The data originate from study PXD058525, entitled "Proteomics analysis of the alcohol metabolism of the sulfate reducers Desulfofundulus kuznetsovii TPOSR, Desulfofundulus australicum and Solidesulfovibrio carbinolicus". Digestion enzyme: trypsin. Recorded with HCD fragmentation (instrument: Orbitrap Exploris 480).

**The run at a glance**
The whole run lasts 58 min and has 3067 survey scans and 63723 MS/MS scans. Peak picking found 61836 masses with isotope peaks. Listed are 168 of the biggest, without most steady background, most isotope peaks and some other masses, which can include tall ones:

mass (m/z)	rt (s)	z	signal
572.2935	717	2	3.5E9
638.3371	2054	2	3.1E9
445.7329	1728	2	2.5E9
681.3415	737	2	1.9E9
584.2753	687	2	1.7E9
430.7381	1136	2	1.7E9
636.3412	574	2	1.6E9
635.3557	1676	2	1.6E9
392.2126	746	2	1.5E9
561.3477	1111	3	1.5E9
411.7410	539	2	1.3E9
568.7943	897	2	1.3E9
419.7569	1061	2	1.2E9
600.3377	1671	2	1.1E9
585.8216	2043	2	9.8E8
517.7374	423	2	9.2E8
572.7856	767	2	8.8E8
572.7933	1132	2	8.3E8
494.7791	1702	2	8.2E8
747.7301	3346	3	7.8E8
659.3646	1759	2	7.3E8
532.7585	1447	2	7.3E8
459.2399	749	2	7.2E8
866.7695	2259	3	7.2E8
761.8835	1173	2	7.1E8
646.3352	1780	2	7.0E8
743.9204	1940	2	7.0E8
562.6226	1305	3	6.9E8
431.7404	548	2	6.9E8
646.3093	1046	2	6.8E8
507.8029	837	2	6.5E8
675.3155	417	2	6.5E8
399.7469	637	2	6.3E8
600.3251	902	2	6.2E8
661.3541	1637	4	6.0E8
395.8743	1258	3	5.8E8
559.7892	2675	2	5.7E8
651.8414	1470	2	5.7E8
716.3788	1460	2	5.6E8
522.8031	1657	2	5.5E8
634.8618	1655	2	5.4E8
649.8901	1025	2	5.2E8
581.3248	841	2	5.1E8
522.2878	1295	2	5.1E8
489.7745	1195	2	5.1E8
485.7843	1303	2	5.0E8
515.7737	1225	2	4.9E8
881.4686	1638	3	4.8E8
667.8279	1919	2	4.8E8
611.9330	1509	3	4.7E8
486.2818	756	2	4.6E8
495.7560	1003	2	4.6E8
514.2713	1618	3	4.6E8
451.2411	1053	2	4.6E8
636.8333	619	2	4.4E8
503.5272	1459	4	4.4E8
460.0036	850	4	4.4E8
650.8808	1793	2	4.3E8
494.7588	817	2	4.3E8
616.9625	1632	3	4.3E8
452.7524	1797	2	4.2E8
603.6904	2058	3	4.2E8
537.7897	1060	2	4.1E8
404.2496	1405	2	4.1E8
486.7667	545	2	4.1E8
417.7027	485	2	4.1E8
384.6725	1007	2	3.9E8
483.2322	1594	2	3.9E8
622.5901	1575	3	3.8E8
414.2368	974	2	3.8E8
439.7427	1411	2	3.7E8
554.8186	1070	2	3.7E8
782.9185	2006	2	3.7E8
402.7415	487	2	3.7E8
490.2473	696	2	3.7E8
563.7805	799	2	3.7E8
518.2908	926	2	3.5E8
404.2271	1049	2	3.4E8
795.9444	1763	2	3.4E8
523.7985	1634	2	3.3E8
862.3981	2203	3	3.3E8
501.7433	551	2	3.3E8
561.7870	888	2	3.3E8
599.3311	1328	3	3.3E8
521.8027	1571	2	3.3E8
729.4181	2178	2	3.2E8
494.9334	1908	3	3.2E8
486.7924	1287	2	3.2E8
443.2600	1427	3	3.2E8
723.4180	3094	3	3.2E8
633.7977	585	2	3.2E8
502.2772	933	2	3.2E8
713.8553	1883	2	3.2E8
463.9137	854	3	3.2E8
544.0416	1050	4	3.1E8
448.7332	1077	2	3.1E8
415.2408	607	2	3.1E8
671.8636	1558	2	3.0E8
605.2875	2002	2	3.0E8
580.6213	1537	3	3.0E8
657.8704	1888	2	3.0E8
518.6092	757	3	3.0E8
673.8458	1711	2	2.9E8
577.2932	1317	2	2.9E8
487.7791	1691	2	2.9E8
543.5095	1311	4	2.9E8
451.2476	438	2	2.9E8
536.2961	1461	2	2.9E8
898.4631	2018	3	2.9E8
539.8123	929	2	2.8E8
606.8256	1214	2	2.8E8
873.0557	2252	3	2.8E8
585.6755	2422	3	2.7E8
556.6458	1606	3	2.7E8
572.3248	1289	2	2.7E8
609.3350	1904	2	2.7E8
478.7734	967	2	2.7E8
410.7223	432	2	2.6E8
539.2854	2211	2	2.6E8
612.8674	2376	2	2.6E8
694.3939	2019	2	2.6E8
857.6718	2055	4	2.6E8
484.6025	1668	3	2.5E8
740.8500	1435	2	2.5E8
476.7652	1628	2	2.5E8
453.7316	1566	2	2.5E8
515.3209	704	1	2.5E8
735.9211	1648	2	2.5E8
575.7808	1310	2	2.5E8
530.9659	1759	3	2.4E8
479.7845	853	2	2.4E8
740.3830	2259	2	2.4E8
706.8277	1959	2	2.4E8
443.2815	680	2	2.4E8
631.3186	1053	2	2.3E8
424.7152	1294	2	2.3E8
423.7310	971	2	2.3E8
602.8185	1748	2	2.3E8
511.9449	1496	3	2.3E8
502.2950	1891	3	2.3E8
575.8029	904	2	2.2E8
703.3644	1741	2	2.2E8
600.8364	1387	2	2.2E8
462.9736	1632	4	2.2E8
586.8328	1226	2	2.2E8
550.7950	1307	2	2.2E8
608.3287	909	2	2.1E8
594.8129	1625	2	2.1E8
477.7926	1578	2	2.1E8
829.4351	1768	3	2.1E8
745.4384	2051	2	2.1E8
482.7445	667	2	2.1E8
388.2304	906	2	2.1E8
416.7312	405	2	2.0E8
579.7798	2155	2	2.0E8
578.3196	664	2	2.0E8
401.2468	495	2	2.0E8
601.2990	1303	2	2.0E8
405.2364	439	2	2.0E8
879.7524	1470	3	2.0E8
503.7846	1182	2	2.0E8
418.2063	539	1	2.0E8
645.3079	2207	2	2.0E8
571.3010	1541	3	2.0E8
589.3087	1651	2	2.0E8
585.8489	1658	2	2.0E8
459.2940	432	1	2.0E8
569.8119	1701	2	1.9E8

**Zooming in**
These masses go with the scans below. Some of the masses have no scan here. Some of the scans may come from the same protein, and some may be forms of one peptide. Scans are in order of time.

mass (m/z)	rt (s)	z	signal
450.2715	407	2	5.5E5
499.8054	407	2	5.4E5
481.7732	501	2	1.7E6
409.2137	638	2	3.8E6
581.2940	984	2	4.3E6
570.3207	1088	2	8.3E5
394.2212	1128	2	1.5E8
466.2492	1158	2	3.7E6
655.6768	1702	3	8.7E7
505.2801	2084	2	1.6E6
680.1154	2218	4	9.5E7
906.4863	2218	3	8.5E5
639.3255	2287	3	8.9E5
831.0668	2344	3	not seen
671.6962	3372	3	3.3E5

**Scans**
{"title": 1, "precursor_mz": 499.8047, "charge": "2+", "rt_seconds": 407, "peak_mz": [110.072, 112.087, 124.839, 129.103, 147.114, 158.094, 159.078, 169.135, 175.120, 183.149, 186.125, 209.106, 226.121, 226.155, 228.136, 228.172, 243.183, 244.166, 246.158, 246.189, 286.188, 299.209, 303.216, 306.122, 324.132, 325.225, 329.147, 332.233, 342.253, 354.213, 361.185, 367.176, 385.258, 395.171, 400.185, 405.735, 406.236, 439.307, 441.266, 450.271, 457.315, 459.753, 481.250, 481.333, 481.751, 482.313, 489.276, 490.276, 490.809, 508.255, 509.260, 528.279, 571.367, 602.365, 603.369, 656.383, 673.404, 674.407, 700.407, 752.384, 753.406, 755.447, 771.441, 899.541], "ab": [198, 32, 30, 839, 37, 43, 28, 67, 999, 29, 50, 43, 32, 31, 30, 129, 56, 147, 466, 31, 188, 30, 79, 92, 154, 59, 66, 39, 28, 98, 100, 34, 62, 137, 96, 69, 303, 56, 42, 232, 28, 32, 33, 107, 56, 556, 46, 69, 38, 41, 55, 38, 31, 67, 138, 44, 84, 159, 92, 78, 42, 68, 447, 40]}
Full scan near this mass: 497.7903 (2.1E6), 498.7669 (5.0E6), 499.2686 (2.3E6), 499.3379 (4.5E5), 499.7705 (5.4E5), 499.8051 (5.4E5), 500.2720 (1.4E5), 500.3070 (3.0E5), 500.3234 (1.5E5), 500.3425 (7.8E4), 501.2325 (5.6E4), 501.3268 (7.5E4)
Proposed sequence: VKAEQAKPK [99%]
Source protein: Hsp20/alpha crystallin family protein (C3Y92_06050, A0A4P6HJQ2, Solidesulfovibrio carbinolicus)
Fragment ions:
147.114  y1 +K
244.166  y2 +P
571.367  y5 +QAK
286.188  y5++
700.407  y6 +E
771.441  y7 +A
899.541  y8 +K
450.271  y8++
228.172  b2 +VK
299.209  b3 +A
755.447  b7
129.103  y1-H2O
226.155  y2-H2O
441.266  y8-H2O++
490.809  precursor-H2O++

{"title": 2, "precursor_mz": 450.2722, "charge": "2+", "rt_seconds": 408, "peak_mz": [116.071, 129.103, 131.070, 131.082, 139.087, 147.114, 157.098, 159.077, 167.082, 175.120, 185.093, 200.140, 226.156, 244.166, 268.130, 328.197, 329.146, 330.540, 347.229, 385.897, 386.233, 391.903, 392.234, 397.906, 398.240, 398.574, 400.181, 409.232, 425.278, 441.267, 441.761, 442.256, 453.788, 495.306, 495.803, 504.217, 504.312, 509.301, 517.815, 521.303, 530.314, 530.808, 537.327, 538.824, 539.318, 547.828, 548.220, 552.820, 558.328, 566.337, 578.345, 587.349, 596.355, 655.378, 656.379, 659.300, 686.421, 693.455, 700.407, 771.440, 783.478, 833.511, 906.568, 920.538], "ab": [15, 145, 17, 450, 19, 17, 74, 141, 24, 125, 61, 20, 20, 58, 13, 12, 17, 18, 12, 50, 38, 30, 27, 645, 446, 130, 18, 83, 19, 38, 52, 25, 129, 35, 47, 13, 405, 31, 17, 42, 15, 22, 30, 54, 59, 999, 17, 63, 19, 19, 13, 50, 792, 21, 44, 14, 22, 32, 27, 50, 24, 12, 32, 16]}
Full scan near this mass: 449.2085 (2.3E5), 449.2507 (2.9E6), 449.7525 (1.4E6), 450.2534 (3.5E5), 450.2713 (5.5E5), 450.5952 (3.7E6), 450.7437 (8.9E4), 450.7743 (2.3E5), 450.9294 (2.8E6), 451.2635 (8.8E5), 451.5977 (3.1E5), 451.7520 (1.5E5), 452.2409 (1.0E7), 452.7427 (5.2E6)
Proposed sequence: KAEQAKPK [25%]; another sequence or form [75%]
Source protein: Hsp20/alpha crystallin family protein (C3Y92_06050, A0A4P6HJQ2, Solidesulfovibrio carbinolicus), if the peptide is right
Fragment ions:
147.114  y1 +K
244.166  y2 +P
700.407  y6
771.440  y7 +A
200.140  b2 +KA
656.379  b6
129.103  y1-H2O
226.156  y2-H2O
441.267  precursor-H2O++
441.761  precursor-NH3++

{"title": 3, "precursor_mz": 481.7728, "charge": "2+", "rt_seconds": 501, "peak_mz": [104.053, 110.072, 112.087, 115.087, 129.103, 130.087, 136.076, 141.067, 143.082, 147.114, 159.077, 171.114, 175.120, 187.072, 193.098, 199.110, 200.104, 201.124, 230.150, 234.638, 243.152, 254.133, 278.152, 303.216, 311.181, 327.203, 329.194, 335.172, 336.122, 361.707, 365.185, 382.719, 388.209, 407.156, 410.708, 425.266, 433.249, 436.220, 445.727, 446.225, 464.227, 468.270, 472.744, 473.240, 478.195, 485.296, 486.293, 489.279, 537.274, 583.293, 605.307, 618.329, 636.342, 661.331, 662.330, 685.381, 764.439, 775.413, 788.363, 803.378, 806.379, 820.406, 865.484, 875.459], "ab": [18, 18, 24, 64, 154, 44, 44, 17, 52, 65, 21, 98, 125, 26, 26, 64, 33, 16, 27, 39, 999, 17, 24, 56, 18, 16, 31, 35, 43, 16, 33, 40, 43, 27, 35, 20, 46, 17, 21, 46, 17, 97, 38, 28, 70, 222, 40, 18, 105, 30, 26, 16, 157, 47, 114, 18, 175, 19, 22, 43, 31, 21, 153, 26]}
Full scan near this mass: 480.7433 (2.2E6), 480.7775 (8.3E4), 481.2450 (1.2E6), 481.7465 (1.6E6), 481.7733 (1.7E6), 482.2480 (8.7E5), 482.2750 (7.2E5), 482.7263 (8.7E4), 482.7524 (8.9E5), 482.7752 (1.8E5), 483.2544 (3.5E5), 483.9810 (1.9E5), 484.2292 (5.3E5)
Proposed sequence: PTKVTASMK [99%]
Source protein: Hsp20/alpha crystallin family protein (C3Y92_06050, A0A4P6HJQ2, Solidesulfovibrio carbinolicus)
Fragment ions:
147.114  y1 +K
278.152  y2 +M
365.185  y3 +S
436.220  y4 +A
537.274  y5 +T
636.342  y6 +V
764.439  y7 +K
382.719  y7++
865.484  y8 +T
433.249  y8++
199.110  b2 +PT
327.203  b3 +K
685.381  b7
129.103  y1-H2O
130.087  y1-NH3
618.329  y6-H2O
171.114  a2
104.053  M immonium

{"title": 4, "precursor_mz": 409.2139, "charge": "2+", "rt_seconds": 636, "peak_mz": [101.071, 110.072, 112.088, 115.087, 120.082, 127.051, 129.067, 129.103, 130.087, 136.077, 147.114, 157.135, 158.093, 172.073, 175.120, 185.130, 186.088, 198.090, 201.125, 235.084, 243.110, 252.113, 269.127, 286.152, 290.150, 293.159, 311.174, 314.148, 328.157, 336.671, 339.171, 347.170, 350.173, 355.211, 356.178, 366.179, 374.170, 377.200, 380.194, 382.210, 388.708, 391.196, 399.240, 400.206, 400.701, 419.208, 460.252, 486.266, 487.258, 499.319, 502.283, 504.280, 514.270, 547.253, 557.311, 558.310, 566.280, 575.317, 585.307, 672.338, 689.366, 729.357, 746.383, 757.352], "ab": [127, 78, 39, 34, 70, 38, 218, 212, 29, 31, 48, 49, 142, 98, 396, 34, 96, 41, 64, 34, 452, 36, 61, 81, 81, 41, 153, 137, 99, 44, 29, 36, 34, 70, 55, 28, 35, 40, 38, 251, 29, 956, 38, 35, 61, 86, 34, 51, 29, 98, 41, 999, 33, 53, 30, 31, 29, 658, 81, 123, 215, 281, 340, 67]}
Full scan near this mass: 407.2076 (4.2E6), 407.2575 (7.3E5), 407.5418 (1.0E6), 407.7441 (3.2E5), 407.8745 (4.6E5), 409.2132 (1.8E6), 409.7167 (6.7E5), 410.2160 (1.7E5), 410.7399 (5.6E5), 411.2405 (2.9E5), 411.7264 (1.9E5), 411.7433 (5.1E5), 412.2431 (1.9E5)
Proposed sequence: AGNALTDR [99%]
Source protein: Methyl-accepting chemotaxis protein (C3Y92_13215, A0A4P6HLR0, Solidesulfovibrio carbinolicus)
Fragment ions:
175.120  y1 +R
290.150  y2 +D
391.196  y3 +T
504.280  y4 +L
575.317  y5 +A
689.366  y6 +N
746.383  y7 +G
129.067  b2 +AG
243.110  b3 +N
314.148  b4 +A
158.093  y1-NH3
374.170  y3-NH3
486.266  y4-H2O
487.258  y4-NH3
557.311  y5-H2O
672.338  y6-NH3
336.671  y6-NH3++
729.357  y7-NH3
101.071  a2
286.152  a4
400.206  precursor-H2O++
400.701  precursor-NH3++
157.135  int(AL-CO)
172.073  int(GN)
185.130  int(AL)
186.088  int(NA)
112.088  R-NH3 immonium

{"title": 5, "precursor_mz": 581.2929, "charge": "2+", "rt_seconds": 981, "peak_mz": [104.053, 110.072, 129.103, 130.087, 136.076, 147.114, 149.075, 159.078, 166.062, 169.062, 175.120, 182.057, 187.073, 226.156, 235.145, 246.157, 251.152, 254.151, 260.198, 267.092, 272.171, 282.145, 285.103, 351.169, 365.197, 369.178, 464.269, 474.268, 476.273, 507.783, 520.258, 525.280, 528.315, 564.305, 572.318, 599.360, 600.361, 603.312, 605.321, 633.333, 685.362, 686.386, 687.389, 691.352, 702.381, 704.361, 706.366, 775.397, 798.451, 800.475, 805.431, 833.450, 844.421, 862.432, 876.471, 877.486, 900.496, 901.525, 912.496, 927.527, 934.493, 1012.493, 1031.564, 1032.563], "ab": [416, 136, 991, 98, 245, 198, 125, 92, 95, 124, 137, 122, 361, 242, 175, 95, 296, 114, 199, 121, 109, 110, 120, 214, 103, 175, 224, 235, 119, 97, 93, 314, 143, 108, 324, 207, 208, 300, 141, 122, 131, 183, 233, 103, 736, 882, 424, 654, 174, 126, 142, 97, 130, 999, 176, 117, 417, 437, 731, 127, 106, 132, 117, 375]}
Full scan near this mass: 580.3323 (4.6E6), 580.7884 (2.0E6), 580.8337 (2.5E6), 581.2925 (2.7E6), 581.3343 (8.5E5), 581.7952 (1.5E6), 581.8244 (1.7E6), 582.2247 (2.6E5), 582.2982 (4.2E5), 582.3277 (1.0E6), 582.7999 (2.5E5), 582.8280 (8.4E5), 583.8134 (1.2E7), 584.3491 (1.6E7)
Proposed sequence: EGLSATEEVAR [99%]
Source protein: Methyl-accepting chemotaxis protein (C3Y92_13215, A0A4P6HLR0, Solidesulfovibrio carbinolicus)
Fragment ions:
175.120  y1 +R
246.157  y2 +A
474.268  y4 +EV
603.312  y5 +E
704.361  y6 +T
775.397  y7 +A
862.432  y8 +S
187.073  b2 +EG
844.421  y8-H2O
169.062  b2-H2O
282.145  b3-H2O
369.178  b4-H2O
159.078  a2

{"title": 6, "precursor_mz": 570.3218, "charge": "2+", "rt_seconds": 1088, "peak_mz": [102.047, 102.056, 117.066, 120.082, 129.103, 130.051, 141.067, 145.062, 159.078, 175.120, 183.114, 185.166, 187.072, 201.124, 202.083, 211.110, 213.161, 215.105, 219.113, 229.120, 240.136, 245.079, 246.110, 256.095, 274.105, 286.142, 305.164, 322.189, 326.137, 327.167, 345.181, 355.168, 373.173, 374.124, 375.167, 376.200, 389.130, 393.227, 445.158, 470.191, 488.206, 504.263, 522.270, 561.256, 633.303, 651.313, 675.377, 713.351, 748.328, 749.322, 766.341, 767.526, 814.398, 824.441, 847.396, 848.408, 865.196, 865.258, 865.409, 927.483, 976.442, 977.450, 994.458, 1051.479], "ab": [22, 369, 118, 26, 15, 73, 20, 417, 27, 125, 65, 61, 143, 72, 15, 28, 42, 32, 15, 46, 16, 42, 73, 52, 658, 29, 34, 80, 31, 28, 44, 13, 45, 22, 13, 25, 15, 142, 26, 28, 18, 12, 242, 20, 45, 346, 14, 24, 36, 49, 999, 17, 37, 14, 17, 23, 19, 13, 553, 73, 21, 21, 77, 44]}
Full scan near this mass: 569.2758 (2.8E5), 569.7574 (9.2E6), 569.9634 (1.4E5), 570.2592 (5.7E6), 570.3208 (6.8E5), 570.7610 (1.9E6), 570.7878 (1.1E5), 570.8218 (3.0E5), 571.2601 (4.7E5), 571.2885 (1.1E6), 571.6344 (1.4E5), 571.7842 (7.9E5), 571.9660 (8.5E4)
Proposed sequence: unidentified
Part of the spectrum fits: SGEVDEEAFR (2+, m/z 569.75): b2 145.062, y1 175.120, b3 274.105, y2 322.189, b4 373.173, y3 393.227, y4 522.270, y5 651.313, y6 766.341, y7 865.409

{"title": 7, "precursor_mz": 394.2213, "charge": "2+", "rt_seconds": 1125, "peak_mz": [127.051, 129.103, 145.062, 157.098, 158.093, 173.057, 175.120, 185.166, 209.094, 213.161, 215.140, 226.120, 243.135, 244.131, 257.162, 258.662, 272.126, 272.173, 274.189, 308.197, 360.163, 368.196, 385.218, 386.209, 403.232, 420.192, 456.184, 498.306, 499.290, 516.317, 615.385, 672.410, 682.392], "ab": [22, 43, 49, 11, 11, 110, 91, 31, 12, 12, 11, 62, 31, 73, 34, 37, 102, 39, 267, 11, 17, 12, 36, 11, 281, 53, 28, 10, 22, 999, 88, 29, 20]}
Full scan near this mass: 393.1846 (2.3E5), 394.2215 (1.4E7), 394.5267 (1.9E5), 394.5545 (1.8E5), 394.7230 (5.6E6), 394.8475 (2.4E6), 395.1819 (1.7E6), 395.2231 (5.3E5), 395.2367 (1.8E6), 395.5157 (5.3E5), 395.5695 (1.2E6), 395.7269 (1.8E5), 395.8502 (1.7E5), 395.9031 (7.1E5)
Proposed sequence: DGVLEVR [99%]
Source protein: Hsp20/alpha crystallin family protein (C3Y92_06050, A0A4P6HJQ2, Solidesulfovibrio carbinolicus)
Fragment ions:
175.120  y1 +R
274.189  y2 +V
403.232  y3 +E
516.317  y4 +L
258.662  y4++
615.385  y5 +V
308.197  y5++
672.410  y6 +G
173.057  b2 +DG
272.126  b3 +V
158.093  y1-NH3
257.162  y2-NH3
386.209  y3-NH3
498.306  y4-H2O
499.290  y4-NH3
145.062  a2
244.131  a3
385.218  precursor-H2O++
129.103  int(GV-CO)
157.098  int(GV)
185.166  int(VL-CO)
213.161  int(VL)
215.140  int(LE-CO)
243.135  int(LE)

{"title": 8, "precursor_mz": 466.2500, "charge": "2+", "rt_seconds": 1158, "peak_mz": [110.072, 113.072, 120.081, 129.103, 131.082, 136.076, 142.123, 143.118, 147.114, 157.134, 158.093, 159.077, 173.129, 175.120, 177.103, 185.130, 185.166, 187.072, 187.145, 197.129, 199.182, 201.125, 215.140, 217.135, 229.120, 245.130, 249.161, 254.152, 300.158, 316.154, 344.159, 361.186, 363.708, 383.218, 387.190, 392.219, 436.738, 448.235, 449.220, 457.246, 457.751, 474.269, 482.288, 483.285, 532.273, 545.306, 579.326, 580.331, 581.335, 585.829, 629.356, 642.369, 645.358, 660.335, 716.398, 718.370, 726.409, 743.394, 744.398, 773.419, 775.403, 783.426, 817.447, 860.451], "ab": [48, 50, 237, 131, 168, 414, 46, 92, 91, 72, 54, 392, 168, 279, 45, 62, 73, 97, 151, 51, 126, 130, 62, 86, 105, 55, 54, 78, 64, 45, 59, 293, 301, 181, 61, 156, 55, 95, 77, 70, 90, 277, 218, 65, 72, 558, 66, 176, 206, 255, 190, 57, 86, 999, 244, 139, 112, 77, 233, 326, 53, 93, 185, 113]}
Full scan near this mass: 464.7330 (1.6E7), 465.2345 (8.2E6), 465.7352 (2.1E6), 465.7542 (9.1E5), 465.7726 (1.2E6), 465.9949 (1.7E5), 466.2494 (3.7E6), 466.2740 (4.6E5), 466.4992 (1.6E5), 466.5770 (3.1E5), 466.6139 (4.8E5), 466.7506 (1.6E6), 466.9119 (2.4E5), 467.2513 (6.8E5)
Proposed sequence: ASLDALGER [99%]
Source protein: Methyl-accepting chemotaxis protein (C3Y92_13215, A0A4P6HLR0, Solidesulfovibrio carbinolicus)
Fragment ions:
175.120  y1 +R
361.186  y3 +GE
474.269  y4 +L
545.306  y5 +A
660.335  y6 +D
773.419  y7 +L
860.451  y8 +S
159.077  b2 +AS
387.190  b4 +LD
158.093  y1-NH3
344.159  y3-NH3
254.152  b3-H2O
131.082  a2
457.246  precursor-H2O++
300.158  int(LDA)
316.154  int(SLD)
Another precursor seems to contribute: FGPFVHAR (2+, m/z 465.75): y3 383.218, b4 449.220, y4 482.288, y5 629.356, y6 726.409, y7 783.426

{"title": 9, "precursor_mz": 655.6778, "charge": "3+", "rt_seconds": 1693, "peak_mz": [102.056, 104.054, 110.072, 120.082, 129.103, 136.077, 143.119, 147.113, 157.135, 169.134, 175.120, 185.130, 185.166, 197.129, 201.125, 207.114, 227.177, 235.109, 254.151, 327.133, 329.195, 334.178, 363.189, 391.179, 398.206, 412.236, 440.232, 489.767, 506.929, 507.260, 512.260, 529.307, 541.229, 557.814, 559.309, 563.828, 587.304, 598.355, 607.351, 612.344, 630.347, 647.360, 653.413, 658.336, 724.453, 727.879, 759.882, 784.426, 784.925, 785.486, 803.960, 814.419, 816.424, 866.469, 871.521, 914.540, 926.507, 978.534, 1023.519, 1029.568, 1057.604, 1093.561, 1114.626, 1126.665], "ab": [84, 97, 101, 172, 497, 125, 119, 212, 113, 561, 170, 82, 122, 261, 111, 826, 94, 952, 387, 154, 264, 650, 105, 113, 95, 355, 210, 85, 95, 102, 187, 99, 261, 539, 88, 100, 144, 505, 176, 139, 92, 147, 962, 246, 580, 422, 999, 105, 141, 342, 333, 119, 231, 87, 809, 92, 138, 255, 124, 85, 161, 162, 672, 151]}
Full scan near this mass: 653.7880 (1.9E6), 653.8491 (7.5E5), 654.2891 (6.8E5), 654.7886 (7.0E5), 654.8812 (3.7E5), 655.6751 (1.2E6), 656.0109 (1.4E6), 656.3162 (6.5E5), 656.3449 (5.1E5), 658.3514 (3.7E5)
Proposed sequence: SFVLPDNVDPTKVTASM[Oxidation]K [90%]
Source protein: Hsp20/alpha crystallin family protein (C3Y92_06050, A0A4P6HJQ2, Solidesulfovibrio carbinolicus)
Fragment ions:
147.113  y1 +K
978.534  y9
489.767  y9++
1093.561  y10 +D
759.882  y14++
816.424  y15++ +L
235.109  b2 +SF
334.178  b3 +V
129.103  y1-H2O
914.540  y9-CH4SO
1029.568  y10-CH4SO
727.879  y14-CH4SO++
784.426  y15-CH4SO++
207.114  a2
327.133  int(PDN)
541.229  int(PDNVD)
598.355  int(PTKVTA)
104.054  M immonium
120.082  F immonium
784.925  y15-CH4SO++ M+1

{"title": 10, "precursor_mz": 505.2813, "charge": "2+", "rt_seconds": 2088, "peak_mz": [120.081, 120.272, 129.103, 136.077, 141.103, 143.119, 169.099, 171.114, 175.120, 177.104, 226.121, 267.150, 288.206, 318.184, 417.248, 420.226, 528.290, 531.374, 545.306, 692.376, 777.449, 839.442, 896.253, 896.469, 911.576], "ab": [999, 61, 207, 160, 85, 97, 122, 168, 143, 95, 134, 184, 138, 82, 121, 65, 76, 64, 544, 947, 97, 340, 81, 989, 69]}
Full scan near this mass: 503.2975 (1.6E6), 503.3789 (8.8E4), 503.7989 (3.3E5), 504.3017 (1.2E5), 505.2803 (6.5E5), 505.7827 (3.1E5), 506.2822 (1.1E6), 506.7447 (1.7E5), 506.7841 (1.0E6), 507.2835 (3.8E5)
Proposed sequence: LGFFQELR [99%]
Source protein: histidine kinase (C3Y92_00800, A0A4P6HHN1, Solidesulfovibrio carbinolicus)
Fragment ions:
175.120  y1 +R
288.206  y2 +L
417.248  y3 +E
545.306  y4 +Q
692.376  y5 +F
839.442  y6 +F
420.226  y6++
896.469  y7 +G
171.114  b2 +LG
318.184  b3 +F
143.119  a2
120.081  F immonium

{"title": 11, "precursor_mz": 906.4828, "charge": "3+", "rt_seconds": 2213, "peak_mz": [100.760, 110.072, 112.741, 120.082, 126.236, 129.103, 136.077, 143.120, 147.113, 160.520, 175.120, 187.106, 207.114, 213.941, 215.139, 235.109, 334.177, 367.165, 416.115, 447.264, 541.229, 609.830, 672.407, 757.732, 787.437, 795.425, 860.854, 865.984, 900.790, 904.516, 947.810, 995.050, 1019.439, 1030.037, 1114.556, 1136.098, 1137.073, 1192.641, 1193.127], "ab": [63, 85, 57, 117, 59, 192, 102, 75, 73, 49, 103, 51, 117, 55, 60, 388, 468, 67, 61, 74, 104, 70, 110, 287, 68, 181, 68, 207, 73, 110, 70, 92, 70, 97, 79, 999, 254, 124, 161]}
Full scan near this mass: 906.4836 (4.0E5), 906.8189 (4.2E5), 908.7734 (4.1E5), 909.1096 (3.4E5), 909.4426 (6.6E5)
Compared with scan 9, this peptide measures about 752.41 Da heavier. Recurring here: scan 9's b2 and b3. Moved by the same mass, divided by the ion's charge: scan 9's y9++ to 865.984 (y16++ here), y14++ to 1136.098 (y21++ here), y15++ to 1192.641 (y22++ here).
Proposed sequence: SFVLPDNVDPTKVTASMKDGVLEVR [90%]
Source protein: Hsp20/alpha crystallin family protein (C3Y92_06050, A0A4P6HJQ2, Solidesulfovibrio carbinolicus)
Fragment ions:
175.120  y1 +R
672.407  y6
787.437  y7 +D
865.984  y16++
1136.098  y21++
1192.641  y22++ +L
795.425  y22+++
235.109  b2 +SF
334.177  b3 +V
447.264  b4 +L
207.114  a2
541.229  int(PDNVD)
120.082  F immonium

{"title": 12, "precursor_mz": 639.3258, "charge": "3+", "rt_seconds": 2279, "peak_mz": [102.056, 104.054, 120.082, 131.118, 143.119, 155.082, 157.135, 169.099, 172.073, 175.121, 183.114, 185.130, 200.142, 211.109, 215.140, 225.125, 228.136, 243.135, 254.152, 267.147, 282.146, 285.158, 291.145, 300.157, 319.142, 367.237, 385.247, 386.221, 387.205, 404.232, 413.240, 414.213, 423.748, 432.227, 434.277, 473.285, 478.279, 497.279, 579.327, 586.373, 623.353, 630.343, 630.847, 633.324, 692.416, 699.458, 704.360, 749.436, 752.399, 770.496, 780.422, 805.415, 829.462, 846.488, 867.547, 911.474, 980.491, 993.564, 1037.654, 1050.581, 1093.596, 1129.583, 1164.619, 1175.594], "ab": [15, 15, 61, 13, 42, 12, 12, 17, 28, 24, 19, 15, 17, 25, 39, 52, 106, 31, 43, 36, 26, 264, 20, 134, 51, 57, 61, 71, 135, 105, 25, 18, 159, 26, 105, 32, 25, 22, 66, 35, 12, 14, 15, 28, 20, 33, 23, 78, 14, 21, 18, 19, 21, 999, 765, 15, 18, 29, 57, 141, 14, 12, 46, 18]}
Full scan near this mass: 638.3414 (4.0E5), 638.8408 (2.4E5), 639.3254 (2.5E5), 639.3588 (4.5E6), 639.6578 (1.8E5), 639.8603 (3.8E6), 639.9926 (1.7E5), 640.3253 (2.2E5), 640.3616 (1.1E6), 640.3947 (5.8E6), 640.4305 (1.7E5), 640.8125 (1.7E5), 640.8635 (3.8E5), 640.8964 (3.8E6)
Proposed sequence: SLTHIVEMAETATEEVR [90%]
Source protein: Methyl-accepting chemotaxis protein (C3Y92_13215, A0A4P6HLR0, Solidesulfovibrio carbinolicus)
Fragment ions:
175.121  y1 +R
633.324  y5
704.360  y6 +A
805.415  y7 +T
780.422  b7
911.474  b8 +M
183.114  b2-H2O
102.056  E immonium
104.054  M immonium
Another precursor seems to contribute: INGFPGITGVFR (2+, m/z 639.36): b2 228.136, b3 285.158, b4 432.227, y4 478.279, y5 579.327, y6 692.416, y7 749.436, y8 846.488, y9 993.564, y10 1050.581, y11 1164.619

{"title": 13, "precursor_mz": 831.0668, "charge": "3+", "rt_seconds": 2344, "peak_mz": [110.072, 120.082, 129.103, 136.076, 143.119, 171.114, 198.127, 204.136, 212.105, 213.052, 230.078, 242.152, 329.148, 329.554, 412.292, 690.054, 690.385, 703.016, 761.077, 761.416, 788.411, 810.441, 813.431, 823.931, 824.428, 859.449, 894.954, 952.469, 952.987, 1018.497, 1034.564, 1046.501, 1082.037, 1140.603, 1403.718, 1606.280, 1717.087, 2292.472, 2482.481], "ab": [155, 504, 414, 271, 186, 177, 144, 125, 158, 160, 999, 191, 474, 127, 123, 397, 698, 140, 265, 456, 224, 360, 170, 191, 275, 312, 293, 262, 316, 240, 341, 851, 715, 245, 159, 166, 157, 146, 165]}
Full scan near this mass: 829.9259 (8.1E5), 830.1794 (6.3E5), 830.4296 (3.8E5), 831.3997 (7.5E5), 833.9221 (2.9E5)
Proposed sequence: DNVAGMDAAATAVDETTKLAENAGR [90%]
Source protein: Methyl-accepting chemotaxis protein (C3Y92_13215, A0A4P6HLR0, Solidesulfovibrio carbinolicus)
Fragment ions:
1403.718  y13
788.411  y15++ +TA
823.931  y16++ +A
859.449  y17++ +A
894.954  y18++ +A
952.469  y19++ +D
1046.501  y21++ +GM
1082.037  y22++ +A
230.078  b2 +DN
329.148  b3 +V
213.052  b2-NH3
824.428  y16++ M+1

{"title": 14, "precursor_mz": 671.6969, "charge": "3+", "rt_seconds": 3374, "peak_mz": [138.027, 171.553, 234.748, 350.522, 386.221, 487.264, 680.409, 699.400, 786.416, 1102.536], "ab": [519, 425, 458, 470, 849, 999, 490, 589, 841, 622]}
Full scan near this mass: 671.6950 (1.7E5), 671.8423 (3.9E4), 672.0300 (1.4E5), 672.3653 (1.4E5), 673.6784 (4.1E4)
Proposed sequence: QVMLNLLVNAMDAITGPGR [90%]
Source protein: histidine kinase (C3Y92_00800, A0A4P6HHN1, Solidesulfovibrio carbinolicus)
Fragment ions:
386.221  y4
487.264  y5 +T
786.416  y8 +DAI
1102.536  y11 +NAM
699.400  b6

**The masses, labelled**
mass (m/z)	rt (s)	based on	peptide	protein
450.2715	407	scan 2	KAEQAKPK (only a guess)	Hsp20/alpha crystallin family protein (A0A4P6HJQ2), if the peptide is right
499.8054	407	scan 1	VKAEQAKPK	Hsp20/alpha crystallin family protein (A0A4P6HJQ2)
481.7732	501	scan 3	PTKVTASMK	Hsp20/alpha crystallin family protein (A0A4P6HJQ2)
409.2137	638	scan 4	AGNALTDR	Methyl-accepting chemotaxis protein (A0A4P6HLR0)
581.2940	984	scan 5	EGLSATEEVAR	Methyl-accepting chemotaxis protein (A0A4P6HLR0)
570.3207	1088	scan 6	unlabelled	-
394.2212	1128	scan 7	DGVLEVR	Hsp20/alpha crystallin family protein (A0A4P6HJQ2)
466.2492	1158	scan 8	ASLDALGER	Methyl-accepting chemotaxis protein (A0A4P6HLR0)
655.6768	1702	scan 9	SFVLPDNVDPTKVTASM[Oxidation]K	Hsp20/alpha crystallin family protein (A0A4P6HJQ2)
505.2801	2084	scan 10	LGFFQELR	histidine kinase (A0A4P6HHN1)
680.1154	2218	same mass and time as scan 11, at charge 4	SFVLPDNVDPTKVTASMKDGVLEVR	Hsp20/alpha crystallin family protein (A0A4P6HJQ2)
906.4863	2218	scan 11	SFVLPDNVDPTKVTASMKDGVLEVR	Hsp20/alpha crystallin family protein (A0A4P6HJQ2)
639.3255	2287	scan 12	SLTHIVEMAETATEEVR	Methyl-accepting chemotaxis protein (A0A4P6HLR0)
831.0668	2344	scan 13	DNVAGMDAAATAVDETTKLAENAGR	Methyl-accepting chemotaxis protein (A0A4P6HLR0)
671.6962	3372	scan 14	QVMLNLLVNAMDAITGPGR	histidine kinase (A0A4P6HHN1)

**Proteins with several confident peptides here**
- Scans 1, 3, 7, 9 and 11: 5 peptides of Hsp20/alpha crystallin family protein (C3Y92_06050, A0A4P6HJQ2, Solidesulfovibrio carbinolicus). These scans cover residues 111-135 and 137-145 of its 152 residues. Scan 2 may belong here too.
- Scans 4, 5, 8, 12 and 13: 5 peptides of Methyl-accepting chemotaxis protein (C3Y92_13215, A0A4P6HLR0, Solidesulfovibrio carbinolicus). These scans cover residues 319-326, 378-388, 402-410 and 483-524 of its 586 residues.
- Scans 10 and 14: 2 peptides of histidine kinase (C3Y92_00800, A0A4P6HHN1, Solidesulfovibrio carbinolicus). These scans cover residues 19-26 and 298-316 of its 404 residues.